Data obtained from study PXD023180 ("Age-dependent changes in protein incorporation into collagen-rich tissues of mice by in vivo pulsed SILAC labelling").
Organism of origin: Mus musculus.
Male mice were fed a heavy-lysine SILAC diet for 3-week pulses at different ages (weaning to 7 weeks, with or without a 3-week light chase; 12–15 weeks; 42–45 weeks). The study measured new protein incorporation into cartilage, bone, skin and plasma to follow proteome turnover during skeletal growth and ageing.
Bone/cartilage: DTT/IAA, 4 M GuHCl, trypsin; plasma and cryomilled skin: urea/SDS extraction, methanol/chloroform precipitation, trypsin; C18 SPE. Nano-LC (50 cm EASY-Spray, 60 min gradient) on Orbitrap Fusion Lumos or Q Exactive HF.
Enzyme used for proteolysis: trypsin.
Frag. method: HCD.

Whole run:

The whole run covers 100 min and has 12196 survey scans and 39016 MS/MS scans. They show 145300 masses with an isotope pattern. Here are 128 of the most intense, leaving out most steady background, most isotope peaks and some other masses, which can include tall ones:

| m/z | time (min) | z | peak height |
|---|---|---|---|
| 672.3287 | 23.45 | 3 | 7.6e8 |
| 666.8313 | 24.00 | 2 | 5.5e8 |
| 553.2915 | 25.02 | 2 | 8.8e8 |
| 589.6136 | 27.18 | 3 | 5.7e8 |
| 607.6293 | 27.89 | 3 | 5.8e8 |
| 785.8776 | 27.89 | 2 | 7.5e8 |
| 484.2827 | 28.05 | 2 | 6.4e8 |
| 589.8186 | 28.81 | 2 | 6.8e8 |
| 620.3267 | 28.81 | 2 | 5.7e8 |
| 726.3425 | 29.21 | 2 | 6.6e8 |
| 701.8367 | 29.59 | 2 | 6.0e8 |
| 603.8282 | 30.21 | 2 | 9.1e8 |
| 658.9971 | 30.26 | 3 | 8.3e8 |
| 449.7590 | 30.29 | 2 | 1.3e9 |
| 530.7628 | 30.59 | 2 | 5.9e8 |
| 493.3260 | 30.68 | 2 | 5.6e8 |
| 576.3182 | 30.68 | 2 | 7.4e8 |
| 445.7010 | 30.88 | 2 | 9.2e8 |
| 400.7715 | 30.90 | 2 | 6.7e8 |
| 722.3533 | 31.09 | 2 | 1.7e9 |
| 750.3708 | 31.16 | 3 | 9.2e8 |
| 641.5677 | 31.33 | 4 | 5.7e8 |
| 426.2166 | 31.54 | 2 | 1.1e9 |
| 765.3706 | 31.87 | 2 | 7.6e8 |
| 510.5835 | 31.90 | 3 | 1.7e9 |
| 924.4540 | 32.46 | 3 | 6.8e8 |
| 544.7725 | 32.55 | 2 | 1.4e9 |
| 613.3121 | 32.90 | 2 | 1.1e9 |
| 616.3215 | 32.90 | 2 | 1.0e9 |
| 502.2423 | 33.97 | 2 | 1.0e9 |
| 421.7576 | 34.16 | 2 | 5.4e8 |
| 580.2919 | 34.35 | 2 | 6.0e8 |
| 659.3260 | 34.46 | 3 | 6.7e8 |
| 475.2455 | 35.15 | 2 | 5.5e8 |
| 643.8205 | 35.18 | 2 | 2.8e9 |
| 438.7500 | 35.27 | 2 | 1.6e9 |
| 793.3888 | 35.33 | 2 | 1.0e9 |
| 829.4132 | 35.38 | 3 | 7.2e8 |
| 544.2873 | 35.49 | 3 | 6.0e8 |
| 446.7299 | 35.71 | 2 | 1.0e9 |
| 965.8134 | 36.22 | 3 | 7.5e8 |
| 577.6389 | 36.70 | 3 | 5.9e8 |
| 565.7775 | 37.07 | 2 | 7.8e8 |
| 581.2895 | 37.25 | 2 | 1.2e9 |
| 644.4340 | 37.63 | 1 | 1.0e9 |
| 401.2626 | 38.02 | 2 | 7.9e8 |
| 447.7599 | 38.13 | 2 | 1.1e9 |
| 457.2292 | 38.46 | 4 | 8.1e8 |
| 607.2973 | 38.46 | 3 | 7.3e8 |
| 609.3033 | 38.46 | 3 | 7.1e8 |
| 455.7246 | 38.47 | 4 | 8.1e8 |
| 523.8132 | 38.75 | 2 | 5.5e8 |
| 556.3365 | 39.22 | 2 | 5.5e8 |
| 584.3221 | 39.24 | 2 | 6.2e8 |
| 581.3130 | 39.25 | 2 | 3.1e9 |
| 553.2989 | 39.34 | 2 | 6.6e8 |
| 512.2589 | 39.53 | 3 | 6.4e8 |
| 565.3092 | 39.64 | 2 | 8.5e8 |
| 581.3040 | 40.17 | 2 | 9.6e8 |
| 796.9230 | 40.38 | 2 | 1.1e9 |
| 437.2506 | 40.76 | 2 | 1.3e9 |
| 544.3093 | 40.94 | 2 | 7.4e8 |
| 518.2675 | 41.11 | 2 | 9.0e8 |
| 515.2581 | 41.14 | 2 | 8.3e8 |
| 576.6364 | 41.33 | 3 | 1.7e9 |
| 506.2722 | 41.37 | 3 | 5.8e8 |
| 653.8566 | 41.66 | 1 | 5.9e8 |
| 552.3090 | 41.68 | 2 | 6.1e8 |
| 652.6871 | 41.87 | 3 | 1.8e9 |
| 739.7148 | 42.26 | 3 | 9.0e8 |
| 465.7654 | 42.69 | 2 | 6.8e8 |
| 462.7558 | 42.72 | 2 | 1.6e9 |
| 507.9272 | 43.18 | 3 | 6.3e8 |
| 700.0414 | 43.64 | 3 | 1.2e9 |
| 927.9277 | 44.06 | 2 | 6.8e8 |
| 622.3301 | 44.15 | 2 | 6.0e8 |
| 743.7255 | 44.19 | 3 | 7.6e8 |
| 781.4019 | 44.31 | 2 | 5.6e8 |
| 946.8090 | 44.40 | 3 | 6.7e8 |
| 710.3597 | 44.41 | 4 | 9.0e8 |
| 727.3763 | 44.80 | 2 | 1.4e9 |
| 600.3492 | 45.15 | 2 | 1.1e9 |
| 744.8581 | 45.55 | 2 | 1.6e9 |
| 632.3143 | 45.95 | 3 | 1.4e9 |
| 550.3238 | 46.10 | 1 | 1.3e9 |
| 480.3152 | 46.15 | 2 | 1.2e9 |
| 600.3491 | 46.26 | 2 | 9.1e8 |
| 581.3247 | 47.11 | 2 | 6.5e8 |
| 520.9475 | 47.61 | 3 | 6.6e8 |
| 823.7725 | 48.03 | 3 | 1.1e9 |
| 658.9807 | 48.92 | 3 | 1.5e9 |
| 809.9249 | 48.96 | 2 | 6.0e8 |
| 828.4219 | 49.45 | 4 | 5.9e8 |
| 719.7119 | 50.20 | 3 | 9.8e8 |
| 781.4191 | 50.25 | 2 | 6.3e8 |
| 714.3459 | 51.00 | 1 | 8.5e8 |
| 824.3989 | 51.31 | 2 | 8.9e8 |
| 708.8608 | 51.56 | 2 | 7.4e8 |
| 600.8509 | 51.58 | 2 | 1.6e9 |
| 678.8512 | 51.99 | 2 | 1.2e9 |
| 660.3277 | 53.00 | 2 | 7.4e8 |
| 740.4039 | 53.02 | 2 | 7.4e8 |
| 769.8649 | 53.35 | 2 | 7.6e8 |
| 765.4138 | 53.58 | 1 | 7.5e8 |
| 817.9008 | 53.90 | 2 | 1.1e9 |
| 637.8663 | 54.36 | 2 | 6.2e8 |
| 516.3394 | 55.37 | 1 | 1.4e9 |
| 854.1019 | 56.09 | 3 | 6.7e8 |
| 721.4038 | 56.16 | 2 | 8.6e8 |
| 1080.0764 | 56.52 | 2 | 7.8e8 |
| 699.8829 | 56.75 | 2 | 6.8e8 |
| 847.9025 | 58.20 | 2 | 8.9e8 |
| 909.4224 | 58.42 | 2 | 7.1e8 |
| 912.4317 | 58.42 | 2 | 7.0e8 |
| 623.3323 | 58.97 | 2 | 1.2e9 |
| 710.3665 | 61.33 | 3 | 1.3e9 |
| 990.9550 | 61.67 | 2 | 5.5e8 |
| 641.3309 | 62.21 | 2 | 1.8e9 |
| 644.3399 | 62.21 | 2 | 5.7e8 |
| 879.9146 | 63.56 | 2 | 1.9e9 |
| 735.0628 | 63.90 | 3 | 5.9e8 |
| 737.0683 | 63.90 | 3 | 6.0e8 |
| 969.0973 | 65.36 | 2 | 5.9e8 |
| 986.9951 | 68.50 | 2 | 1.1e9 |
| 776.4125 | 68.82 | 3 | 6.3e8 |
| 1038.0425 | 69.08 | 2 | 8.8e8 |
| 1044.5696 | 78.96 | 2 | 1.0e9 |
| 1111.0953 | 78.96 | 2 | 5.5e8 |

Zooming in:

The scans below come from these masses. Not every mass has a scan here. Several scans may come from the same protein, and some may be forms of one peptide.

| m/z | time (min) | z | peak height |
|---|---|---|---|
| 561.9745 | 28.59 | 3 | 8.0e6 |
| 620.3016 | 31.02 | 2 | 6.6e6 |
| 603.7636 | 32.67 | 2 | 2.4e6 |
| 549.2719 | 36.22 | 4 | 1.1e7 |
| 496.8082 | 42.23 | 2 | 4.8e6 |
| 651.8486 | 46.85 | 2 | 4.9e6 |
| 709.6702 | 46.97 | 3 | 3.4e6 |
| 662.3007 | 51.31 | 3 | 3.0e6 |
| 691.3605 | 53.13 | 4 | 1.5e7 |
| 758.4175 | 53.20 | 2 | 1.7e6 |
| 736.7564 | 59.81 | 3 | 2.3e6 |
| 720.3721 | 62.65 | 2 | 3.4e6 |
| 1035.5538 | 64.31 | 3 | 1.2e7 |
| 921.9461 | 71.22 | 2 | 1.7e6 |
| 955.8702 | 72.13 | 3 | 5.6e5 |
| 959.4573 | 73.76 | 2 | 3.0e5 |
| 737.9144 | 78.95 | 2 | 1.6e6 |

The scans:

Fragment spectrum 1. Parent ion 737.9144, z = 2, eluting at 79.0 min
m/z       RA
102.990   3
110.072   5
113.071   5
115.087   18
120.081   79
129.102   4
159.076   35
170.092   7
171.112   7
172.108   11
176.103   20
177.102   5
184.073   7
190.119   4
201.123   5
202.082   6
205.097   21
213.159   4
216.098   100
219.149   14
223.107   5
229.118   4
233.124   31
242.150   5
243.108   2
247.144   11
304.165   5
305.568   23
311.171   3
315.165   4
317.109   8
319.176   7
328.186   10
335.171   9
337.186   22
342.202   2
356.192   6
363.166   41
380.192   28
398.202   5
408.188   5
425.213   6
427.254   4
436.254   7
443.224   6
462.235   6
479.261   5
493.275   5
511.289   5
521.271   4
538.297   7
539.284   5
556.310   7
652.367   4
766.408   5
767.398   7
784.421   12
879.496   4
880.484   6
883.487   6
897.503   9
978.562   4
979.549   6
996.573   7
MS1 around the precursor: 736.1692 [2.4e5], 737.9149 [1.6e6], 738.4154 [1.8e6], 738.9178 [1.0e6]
Match: no peptide assigned

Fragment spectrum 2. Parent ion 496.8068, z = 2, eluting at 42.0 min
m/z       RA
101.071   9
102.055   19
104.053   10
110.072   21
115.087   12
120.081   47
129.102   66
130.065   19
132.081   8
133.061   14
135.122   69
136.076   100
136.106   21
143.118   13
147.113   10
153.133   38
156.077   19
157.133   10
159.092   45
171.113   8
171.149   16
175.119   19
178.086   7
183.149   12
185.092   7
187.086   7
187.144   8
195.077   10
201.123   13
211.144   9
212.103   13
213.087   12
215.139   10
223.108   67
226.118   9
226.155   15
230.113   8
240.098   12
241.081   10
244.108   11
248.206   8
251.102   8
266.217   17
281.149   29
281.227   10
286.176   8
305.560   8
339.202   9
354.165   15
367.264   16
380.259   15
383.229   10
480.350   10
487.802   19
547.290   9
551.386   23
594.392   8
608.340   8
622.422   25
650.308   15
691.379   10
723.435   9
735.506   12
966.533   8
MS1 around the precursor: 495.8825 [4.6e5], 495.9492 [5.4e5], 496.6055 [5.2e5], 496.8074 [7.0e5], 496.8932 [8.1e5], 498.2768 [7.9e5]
Match: QELAALTLK(+6), probability 0.99
Source protein: SUN domain-containing protein 2 (Sun2, Q8BJS4)
Explained peaks:
153.133,y1
266.217,y2
367.264,y3
480.350,y4
551.386,y5
622.422,y6
735.506,y7
135.122,y1-H2O
136.106,y1-NH3
248.206,y2-H2O
240.098,b2-H2O
241.081,b2-NH3
354.165,b3-NH3
608.340,b6-H2O
101.071,a1
230.113,a2
487.802,precursor-H2O 2+
286.176,internal ALT
102.055,imm E

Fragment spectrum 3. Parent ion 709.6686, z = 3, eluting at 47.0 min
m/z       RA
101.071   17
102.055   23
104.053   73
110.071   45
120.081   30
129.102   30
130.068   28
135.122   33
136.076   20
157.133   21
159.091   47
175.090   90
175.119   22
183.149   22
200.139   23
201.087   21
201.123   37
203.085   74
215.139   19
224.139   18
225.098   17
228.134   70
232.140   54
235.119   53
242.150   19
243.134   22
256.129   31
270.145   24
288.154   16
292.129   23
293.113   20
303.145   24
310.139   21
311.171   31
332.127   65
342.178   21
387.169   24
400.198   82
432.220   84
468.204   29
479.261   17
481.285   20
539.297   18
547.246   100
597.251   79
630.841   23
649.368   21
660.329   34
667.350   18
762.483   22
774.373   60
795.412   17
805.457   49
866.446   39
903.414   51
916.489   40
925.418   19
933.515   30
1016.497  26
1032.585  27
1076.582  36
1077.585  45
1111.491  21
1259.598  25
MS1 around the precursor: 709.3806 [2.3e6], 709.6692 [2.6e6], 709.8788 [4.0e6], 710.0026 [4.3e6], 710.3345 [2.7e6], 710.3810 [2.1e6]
Match: MAELASHQGWLENIDAEGR, probability 0.99
Source protein: Spectrin beta chain, erythrocytic (Sptb, P15508)
Explained peaks:
175.119,y1
232.140,y2
432.220,y4
547.246,y5
660.329,y6
774.373,y7
903.414,y8
1016.497,y9
1259.598,y11
203.085,b2
332.127,b3
925.418,b9
1111.491,b10
175.090,a2
101.071,imm Q
102.055,imm E
104.053,imm M
110.071,imm H
159.091,imm W

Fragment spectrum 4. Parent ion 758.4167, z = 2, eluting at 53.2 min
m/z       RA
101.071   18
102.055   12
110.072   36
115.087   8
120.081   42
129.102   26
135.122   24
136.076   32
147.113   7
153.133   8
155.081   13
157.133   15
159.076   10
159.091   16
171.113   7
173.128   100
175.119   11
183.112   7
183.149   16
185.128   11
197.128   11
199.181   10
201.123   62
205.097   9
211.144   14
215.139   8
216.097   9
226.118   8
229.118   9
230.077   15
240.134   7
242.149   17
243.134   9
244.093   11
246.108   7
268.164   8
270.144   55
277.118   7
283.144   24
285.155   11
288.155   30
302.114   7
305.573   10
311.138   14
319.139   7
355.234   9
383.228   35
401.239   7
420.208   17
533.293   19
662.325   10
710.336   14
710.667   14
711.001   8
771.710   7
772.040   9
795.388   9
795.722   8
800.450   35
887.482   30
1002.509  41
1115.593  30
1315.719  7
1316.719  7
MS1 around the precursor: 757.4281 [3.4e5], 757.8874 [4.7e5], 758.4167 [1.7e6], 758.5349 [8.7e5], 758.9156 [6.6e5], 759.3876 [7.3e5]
Match: SISIIDSPGILSGEK, probability 0.99
Source protein: EH domain-containing protein 4 (Ehd4, Q9EQP2)
Explained peaks:
147.113,y1
420.208,y4
533.293,y5
800.450,y8
887.482,y9
1002.509,y10
1115.593,y11
1315.719,y13
201.123,b2
288.155,b3
401.239,b4
129.102,y1-H2O
183.112,b2-H2O
270.144,b3-H2O
383.228,b4-H2O
173.128,a2
155.081,internal PG
171.113,internal GI
229.118,internal ID
268.164,internal PGI
102.055,imm E
1316.719,y13 iso1

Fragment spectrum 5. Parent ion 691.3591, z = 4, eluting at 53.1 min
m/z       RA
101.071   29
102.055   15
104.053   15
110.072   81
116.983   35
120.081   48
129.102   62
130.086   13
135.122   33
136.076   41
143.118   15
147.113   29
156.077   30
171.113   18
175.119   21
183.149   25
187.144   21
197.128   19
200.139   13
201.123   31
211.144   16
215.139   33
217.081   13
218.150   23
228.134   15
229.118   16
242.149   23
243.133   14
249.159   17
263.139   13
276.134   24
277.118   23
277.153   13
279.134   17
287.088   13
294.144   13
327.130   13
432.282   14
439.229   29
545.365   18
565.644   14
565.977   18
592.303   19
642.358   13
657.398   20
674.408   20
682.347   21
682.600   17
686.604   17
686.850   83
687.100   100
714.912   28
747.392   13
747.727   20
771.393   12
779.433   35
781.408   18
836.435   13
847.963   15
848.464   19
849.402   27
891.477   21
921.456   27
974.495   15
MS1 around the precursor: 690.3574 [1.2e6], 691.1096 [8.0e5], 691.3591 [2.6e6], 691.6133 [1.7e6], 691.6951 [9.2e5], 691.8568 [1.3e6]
Match: QGAAGHGGGSSLSHEDALSLLEGLVSRR picked at isotope +1, probability 0.90
Source protein: SUN domain-containing protein 2 (Sun2, Q8BJS4)
Explained peaks:
175.119,y1
657.398,y12 2+
714.912,y13 2+
779.433,y14 2+
847.963,y15 2+
565.644,y15 3+
891.477,y16 2+
747.392,y22 3+
101.071,a1
686.604,precursor-H2O 4+
686.850,precursor-NH3 4+
102.055,imm E
110.072,imm H
565.977,y15 3+ iso1
687.100,precursor-NH3 4+ iso1
747.727,y22 3+ iso1
848.464,y15 2+ iso1

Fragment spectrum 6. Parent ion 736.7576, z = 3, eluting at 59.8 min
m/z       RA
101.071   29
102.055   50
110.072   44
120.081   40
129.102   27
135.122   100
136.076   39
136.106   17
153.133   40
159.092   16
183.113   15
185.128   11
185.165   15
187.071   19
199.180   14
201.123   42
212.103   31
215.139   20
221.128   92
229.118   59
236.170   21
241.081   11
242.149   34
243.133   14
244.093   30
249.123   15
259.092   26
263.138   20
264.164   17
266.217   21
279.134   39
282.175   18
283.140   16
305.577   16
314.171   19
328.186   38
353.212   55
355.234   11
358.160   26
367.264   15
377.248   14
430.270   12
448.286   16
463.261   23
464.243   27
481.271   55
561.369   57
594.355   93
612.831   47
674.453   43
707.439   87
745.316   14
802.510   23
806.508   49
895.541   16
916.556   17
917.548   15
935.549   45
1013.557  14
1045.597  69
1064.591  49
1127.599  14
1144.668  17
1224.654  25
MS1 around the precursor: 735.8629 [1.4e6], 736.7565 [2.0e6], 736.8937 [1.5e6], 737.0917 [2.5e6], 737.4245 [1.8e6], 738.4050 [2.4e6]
Match: K(+6)LEALLQGGEVEEVILQAEK(+6), probability 0.99
Source protein: NADH dehydrogenase [ubiquinone] 1 alpha subcomplex subunit 5 (Ndufa5, Q9CPP6)
Explained peaks:
153.133,y1
282.175,y2
353.212,y3
481.271,y4
594.355,y5
707.439,y6
806.508,y7
935.549,y8
1064.591,y9
377.248,b3
448.286,b4
561.369,b5
674.453,b6
802.510,b7
430.270,b8 2+
916.556,b9
1045.597,b10
1144.668,b11
135.122,y1-H2O
136.106,y1-NH3
264.164,y2-H2O
463.261,y4-H2O
464.243,y4-NH3
185.128,internal AL
187.071,internal GE
201.123,internal EV-CO
215.139,internal LE-CO
229.118,internal EV
241.081,internal EE-H2O
242.149,internal LQ
243.133,internal LE
244.093,internal GGE
259.092,internal EE
314.171,internal LEA
355.234,internal LLQ
358.160,internal EVE
101.071,imm Q
102.055,imm E

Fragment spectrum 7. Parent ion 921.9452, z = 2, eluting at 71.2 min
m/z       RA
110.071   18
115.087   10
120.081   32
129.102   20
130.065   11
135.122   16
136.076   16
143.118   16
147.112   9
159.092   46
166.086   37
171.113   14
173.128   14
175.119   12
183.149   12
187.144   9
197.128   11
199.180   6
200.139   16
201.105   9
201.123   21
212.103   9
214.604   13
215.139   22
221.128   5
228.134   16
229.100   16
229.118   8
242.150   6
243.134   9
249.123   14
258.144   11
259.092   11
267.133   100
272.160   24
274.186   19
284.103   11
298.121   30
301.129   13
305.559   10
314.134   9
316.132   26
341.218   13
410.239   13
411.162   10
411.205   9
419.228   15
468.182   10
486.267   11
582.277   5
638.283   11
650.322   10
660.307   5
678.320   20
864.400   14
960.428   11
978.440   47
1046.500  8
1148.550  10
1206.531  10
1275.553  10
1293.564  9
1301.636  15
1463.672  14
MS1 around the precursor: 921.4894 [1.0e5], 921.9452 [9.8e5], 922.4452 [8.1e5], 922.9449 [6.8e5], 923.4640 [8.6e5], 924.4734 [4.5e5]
Match: GDHTGPIWNPMSIGITF, probability 0.99
Source protein: Peptidoglycan recognition protein 1 (Pglyrp1, O88593)
Explained peaks:
166.086,y1
267.133,y2
411.162,b4
468.182,b5
678.320,b7
864.400,b8
978.440,b9
1206.531,b11
1293.564,b12
1463.672,b14
249.123,y2-H2O
419.228,y4-H2O
1148.550,y10-NH3
660.307,b7-H2O
960.428,b9-H2O
1275.553,b12-H2O
638.283,b12-H2O 2+
650.322,a7
143.118,internal IG-CO
171.113,internal IG
173.128,internal SI-CO
187.144,internal IT-CO
197.128,internal IT-H2O
201.105,internal PM-CO
201.123,internal SI
212.103,internal NP
215.139,internal IT
229.100,internal PM
258.144,internal SIG
272.160,internal GIT
298.121,internal PMS-H2O
301.129,internal WN
316.132,internal PMS
110.071,imm H
120.081,imm F
159.092,imm W

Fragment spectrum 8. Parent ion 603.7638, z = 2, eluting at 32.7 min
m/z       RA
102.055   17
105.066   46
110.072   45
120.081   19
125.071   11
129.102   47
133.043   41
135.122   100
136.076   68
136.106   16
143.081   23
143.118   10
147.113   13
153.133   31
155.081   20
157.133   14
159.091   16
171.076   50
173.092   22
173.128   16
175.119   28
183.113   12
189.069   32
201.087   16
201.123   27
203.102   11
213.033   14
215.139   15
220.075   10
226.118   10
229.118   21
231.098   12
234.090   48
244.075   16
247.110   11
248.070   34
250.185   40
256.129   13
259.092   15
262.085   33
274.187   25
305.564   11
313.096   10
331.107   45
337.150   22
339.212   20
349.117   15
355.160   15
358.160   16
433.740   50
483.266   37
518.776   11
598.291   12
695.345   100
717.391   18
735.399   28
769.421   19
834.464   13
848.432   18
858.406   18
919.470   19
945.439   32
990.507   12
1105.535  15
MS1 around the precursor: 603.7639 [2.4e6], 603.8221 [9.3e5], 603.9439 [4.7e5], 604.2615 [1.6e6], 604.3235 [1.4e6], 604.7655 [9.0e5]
Match: C(cam)TSYPDGSWK(+6), probability 0.99
Source protein: Thrombospondin-1 (Thbs1, P35441)
Explained peaks:
153.133,y1
339.212,y2
483.266,y4
598.291,y5
695.345,y6
858.406,y7
945.439,y8
262.085,b2
349.117,b3
135.122,y1-H2O
136.106,y1-NH3
244.075,b2-H2O
331.107,b3-H2O
133.043,a1
234.090,a2
136.076,imm Y
159.091,imm W

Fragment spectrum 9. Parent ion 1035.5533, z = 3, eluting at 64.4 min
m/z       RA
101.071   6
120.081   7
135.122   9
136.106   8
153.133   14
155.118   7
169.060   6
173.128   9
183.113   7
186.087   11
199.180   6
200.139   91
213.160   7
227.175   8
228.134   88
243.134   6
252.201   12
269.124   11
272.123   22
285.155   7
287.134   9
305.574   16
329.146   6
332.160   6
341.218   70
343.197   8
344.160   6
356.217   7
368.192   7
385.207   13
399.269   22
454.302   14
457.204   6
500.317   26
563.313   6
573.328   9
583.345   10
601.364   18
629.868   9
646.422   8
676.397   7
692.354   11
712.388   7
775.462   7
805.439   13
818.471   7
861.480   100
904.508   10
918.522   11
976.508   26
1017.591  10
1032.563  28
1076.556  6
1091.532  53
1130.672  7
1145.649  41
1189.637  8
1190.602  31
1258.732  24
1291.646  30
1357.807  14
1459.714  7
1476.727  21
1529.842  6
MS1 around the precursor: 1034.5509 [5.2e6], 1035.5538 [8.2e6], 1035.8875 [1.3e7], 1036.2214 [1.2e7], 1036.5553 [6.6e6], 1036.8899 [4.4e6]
Match: NIILEEGK(+6)EILVGDVGQTVDDPYTTFVK(+6), probability 0.99
Source protein: Cofilin-1 (Cfl1, P18760)
Explained peaks:
153.133,y1
252.201,y2
399.269,y3
200.139,y3 2+
500.317,y4
601.364,y5
861.480,y7
976.508,y8
1091.532,y9
1190.602,y10
1291.646,y11
1476.727,y13
228.134,b2
341.218,b3
454.302,b4
583.345,b5
712.388,b6
1032.563,b9
1145.649,b10
573.328,b10 2+
1258.732,b11
629.868,b11 2+
1357.807,b12
1529.842,b14
135.122,y1-H2O
136.106,y1-NH3
1459.714,y13-NH3
186.087,internal GQ
199.180,internal II-CO
213.160,internal LV
227.175,internal II
243.134,internal LE
269.124,internal GQT-H2O
272.123,internal VGD
285.155,internal VGQ
287.134,internal GQT
329.146,internal GDVG
356.217,internal ILE
385.207,internal LVGD
101.071,imm Q
120.081,imm F

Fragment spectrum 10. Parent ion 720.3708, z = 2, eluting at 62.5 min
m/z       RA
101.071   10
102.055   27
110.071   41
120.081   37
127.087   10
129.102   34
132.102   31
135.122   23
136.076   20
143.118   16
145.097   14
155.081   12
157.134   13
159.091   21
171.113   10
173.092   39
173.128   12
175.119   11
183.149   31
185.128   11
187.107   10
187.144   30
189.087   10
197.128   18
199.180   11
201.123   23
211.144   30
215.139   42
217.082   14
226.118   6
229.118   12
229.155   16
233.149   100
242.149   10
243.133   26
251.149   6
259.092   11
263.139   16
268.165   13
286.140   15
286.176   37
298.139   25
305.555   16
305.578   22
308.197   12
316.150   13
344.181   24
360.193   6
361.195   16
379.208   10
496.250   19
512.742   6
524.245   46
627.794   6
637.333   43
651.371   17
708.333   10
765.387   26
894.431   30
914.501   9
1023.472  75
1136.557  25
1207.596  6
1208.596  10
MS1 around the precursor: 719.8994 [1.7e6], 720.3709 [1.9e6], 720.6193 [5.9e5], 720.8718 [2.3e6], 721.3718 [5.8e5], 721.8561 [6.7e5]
Match: DTVAHIQEELATL, probability 0.99
Source protein: SUN domain-containing protein 2 (Sun2, Q8BJS4)
Explained peaks:
132.102,y1
233.149,y2
217.082,b2
316.150,b3
524.245,b5
637.333,b6
765.387,b7
894.431,b8
1023.472,b9
1136.557,b10
1207.596,b11
215.139,y2-H2O
286.176,y3-H2O
298.139,b3-H2O
189.087,a2
496.250,a5
143.118,internal VA-CO
145.097,internal AT-CO
155.081,internal AT-H2O
157.134,internal LA-CO
171.113,internal VA
173.092,internal AT
173.128,internal TV-CO
185.128,internal LA
201.123,internal TV
242.149,internal IQ
243.133,internal EL
251.149,internal HI
259.092,internal EE
379.208,internal HIQ
101.071,imm Q
102.055,imm E
110.071,imm H

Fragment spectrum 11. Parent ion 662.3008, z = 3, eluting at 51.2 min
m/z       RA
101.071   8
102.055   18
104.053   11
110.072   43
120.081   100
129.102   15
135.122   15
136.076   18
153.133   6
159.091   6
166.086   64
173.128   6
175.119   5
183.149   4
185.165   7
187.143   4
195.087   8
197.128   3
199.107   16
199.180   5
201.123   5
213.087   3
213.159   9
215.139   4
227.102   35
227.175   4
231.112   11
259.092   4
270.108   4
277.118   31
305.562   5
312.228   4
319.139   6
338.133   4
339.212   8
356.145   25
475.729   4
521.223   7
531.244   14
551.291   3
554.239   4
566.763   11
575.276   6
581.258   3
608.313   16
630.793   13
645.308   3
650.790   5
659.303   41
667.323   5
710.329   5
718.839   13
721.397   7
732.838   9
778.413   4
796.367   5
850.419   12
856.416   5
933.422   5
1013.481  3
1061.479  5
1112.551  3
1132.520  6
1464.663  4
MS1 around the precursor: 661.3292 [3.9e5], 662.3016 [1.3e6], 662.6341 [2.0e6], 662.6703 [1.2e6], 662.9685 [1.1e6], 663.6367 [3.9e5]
Match: GVMEHLEHQAQGFPEEF, probability 0.99
Source protein: Spectrin beta chain, erythrocytic (Sptb, P15508)
Explained peaks:
166.086,y1
521.223,y4
554.239,b5
667.323,b6
796.367,b7
933.422,b8
1061.479,b9
531.244,b9 2+
1132.520,b10
566.763,b10 2+
630.793,b11 2+
659.303,b12 2+
1464.663,b13
732.838,b13 2+
277.118,y2-H2O
650.790,b12-NH3 2+
129.102,a2
199.107,internal PE-CO
227.102,internal PE
259.092,internal EE
338.133,internal PEE-H2O
356.145,internal PEE
101.071,imm Q
102.055,imm E
104.053,imm M
110.072,imm H
120.081,imm F

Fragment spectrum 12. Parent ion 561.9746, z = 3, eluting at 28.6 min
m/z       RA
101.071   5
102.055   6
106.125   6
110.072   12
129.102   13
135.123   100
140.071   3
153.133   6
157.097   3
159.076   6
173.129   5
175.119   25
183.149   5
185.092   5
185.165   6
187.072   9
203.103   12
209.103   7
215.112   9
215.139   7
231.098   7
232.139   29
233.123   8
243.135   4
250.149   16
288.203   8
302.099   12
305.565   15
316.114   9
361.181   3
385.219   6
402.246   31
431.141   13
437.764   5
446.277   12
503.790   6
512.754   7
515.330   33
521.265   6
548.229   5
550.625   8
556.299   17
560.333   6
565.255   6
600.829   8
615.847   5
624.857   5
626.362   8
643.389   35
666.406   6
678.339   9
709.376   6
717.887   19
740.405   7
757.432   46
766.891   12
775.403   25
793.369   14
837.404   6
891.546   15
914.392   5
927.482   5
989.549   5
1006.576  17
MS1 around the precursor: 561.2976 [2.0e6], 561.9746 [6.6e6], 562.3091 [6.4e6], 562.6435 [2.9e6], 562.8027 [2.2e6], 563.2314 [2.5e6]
Match: no reliable match

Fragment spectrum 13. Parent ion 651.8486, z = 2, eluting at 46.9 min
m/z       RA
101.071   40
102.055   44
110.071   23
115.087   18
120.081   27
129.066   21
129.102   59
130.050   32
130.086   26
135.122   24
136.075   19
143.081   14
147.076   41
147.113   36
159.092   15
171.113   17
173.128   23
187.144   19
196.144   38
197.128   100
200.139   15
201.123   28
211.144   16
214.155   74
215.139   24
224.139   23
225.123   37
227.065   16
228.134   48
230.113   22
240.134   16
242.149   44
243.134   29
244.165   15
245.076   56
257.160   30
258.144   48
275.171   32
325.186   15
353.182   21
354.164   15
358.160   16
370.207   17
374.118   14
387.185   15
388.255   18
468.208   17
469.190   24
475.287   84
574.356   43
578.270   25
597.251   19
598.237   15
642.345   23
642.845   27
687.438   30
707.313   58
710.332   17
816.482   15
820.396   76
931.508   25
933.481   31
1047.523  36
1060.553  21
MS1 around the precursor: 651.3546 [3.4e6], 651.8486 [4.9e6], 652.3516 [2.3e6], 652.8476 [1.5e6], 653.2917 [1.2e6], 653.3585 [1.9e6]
Match: AALNLLEC(cam)GVSR, probability 0.95
Source protein: Peptidoglycan recognition protein 1 (Pglyrp1, O88593)
Explained peaks:
578.270,y5
707.313,y6
820.396,y7
933.481,y8
1047.523,y9
143.081,b2
370.207,b4
353.182,b4-NH3
115.087,a2
642.845,precursor-H2O 2+
102.055,imm E
Looks chimeric with: QLEDELVSLQK [z=2] - y1 147.113, b2 242.149, y2 275.171, y3 388.255, y4 475.287, y5 574.356, y6 687.438, y7 816.482, y8 931.508, y9 1060.553

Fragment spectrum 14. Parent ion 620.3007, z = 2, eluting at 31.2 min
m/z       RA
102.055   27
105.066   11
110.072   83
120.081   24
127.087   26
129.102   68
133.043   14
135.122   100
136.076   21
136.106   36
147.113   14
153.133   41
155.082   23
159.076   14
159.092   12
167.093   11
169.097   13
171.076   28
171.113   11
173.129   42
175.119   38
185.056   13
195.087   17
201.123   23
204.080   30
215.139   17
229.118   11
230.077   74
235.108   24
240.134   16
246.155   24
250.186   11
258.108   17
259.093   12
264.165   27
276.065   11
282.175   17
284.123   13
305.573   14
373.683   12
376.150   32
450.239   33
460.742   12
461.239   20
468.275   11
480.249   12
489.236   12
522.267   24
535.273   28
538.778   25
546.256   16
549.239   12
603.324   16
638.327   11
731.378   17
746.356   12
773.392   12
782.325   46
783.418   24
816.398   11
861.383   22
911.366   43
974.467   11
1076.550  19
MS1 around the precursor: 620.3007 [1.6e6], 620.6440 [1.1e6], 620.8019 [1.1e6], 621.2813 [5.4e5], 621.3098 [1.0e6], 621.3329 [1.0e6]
Match: DFGHTVDSVEK(+6), probability 0.85
Source protein: Spectrin beta chain, erythrocytic (Sptb, P15508)
Explained peaks:
153.133,y1
282.175,y2
468.275,y4
783.418,y7
460.742,y8 2+
135.122,y1-H2O
136.106,y1-NH3
264.165,y2-H2O
480.249,y9-H2O 2+
235.108,a2
102.055,imm E
110.072,imm H
120.081,imm F

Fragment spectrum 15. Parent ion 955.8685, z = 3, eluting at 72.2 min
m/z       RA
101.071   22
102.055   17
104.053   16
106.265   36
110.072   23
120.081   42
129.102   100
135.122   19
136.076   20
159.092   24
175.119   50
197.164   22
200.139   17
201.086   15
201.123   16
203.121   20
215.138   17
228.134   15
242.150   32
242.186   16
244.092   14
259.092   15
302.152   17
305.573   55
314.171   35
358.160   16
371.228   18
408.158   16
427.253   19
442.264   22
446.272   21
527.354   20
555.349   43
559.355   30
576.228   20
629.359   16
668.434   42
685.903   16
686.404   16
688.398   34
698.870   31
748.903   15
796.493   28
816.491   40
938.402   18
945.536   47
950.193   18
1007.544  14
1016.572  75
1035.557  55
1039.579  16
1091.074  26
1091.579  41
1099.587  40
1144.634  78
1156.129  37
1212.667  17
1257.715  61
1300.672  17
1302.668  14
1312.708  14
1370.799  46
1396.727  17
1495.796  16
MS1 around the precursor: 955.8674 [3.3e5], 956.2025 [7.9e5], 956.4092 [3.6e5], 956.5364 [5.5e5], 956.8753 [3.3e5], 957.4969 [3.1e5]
Match: KLEALLQGGEVEEVILQAEKELSLAR, probability 0.99
Source protein: NADH dehydrogenase [ubiquinone] 1 alpha subcomplex subunit 5 (Ndufa5, Q9CPP6)
Explained peaks:
175.119,y1
446.272,y4
559.355,y5
688.398,y6
816.491,y7
945.536,y8
1016.572,y9
1144.634,y10
1257.715,y11
629.359,y11 2+
1370.799,y12
685.903,y12 2+
1035.557,y19 2+
1099.587,y20 2+
1156.129,y21 2+
1212.667,y22 2+
1312.708,y24 2+
242.186,b2
371.228,b3
442.264,b4
555.349,b5
668.434,b6
796.493,b7
1039.579,b10
1396.727,b13
698.870,b13 2+
1495.796,b14
1091.074,y20-NH3 2+
527.354,a5
950.193,precursor-NH3 3+
201.086,internal EA
201.123,internal LS
242.150,internal LQ
244.092,internal GGE
259.092,internal EE
314.171,internal LEA
358.160,internal EVE
427.253,internal LEAL
101.071,imm Q
102.055,imm E
686.404,y12 2+ iso1
1091.579,y20-NH3 2+ iso1

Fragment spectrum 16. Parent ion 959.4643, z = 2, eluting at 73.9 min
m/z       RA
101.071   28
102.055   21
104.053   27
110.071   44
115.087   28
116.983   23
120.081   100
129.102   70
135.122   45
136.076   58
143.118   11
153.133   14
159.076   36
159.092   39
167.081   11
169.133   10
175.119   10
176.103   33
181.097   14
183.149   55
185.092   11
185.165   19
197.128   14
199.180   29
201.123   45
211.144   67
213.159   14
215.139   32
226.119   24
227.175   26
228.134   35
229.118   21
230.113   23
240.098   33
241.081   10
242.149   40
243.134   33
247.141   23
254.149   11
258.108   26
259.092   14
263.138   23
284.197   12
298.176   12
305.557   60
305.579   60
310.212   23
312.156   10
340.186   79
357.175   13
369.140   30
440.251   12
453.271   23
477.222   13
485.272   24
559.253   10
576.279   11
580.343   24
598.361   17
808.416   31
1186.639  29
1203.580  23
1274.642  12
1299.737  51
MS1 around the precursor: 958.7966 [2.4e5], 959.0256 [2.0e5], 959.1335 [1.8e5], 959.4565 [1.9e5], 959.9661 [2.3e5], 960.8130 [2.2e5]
Match: EQEVSAAWQALLDACAGR, probability 0.50
Source protein: Spectrin beta chain, erythrocytic (Sptb, P15508), if the peptide is right
Explained peaks:
175.119,y1
477.222,y5
1203.580,y11
1274.642,y12
258.108,b2
240.098,b2-H2O
241.081,b2-NH3
369.140,b3-H2O
102.055,a1
230.113,a2
101.071,imm Q
159.092,imm W

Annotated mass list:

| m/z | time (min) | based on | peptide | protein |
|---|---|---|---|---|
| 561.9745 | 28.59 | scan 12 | unassigned | - |
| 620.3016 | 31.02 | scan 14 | DFGHTVDSVEK(+6) | Sptb |
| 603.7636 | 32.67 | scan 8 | C(cam)TSYPDGSWK(+6) | Thbs1 |
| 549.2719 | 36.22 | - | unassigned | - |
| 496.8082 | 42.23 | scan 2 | QELAALTLK(+6) | Sun2 |
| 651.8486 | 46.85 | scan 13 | AALNLLEC(cam)GVSR | Pglyrp1 |
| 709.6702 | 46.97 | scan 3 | MAELASHQGWLENIDAEGR | Sptb |
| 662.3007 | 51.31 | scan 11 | GVMEHLEHQAQGFPEEF | Sptb |
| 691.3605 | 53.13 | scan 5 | QGAAGHGGGSSLSHEDALSLLEGLVSRR picked at isotope +1 | Sun2 |
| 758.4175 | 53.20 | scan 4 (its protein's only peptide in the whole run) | SISIIDSPGILSGEK | Ehd4 (rests on one peptide) |
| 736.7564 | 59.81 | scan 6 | K(+6)LEALLQGGEVEEVILQAEK(+6) | Ndufa5 |
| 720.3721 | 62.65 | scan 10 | DTVAHIQEELATL | Sun2 |
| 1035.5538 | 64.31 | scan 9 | NIILEEGK(+6)EILVGDVGQTVDDPYTTFVK(+6) | Cfl1 |
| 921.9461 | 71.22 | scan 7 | GDHTGPIWNPMSIGITF | Pglyrp1 |
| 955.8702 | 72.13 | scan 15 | KLEALLQGGEVEEVILQAEKELSLAR | Ndufa5 |
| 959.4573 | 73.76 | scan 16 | EQEVSAAWQALLDACAGR (uncertain) | Sptb, if the peptide is right |
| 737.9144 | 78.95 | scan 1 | unassigned | - |

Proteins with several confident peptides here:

- Scans 2, 5 and 10: 3 peptides of SUN domain-containing protein 2 (Sun2, Q8BJS4). These scans cover residues 326-353, 364-376 and 437-445 of its 731 residues.
- Scans 3, 11 and 14: 3 peptides of Spectrin beta chain, erythrocytic (Sptb, P15508). These scans cover residues 789-805, 1311-1329 and 2027-2037 of its 2128 residues. Scan 16 may belong here too.
- Scans 6 and 15: 2 peptides of NADH dehydrogenase [ubiquinone] 1 alpha subcomplex subunit 5 (Ndufa5, Q9CPP6). These scans cover residues 67-92 of its 116 residues.
- Scans 7 and 13: 2 peptides of Peptidoglycan recognition protein 1 (Pglyrp1, O88593). These scans cover residues 102-118 and 134-145 of its 182 residues.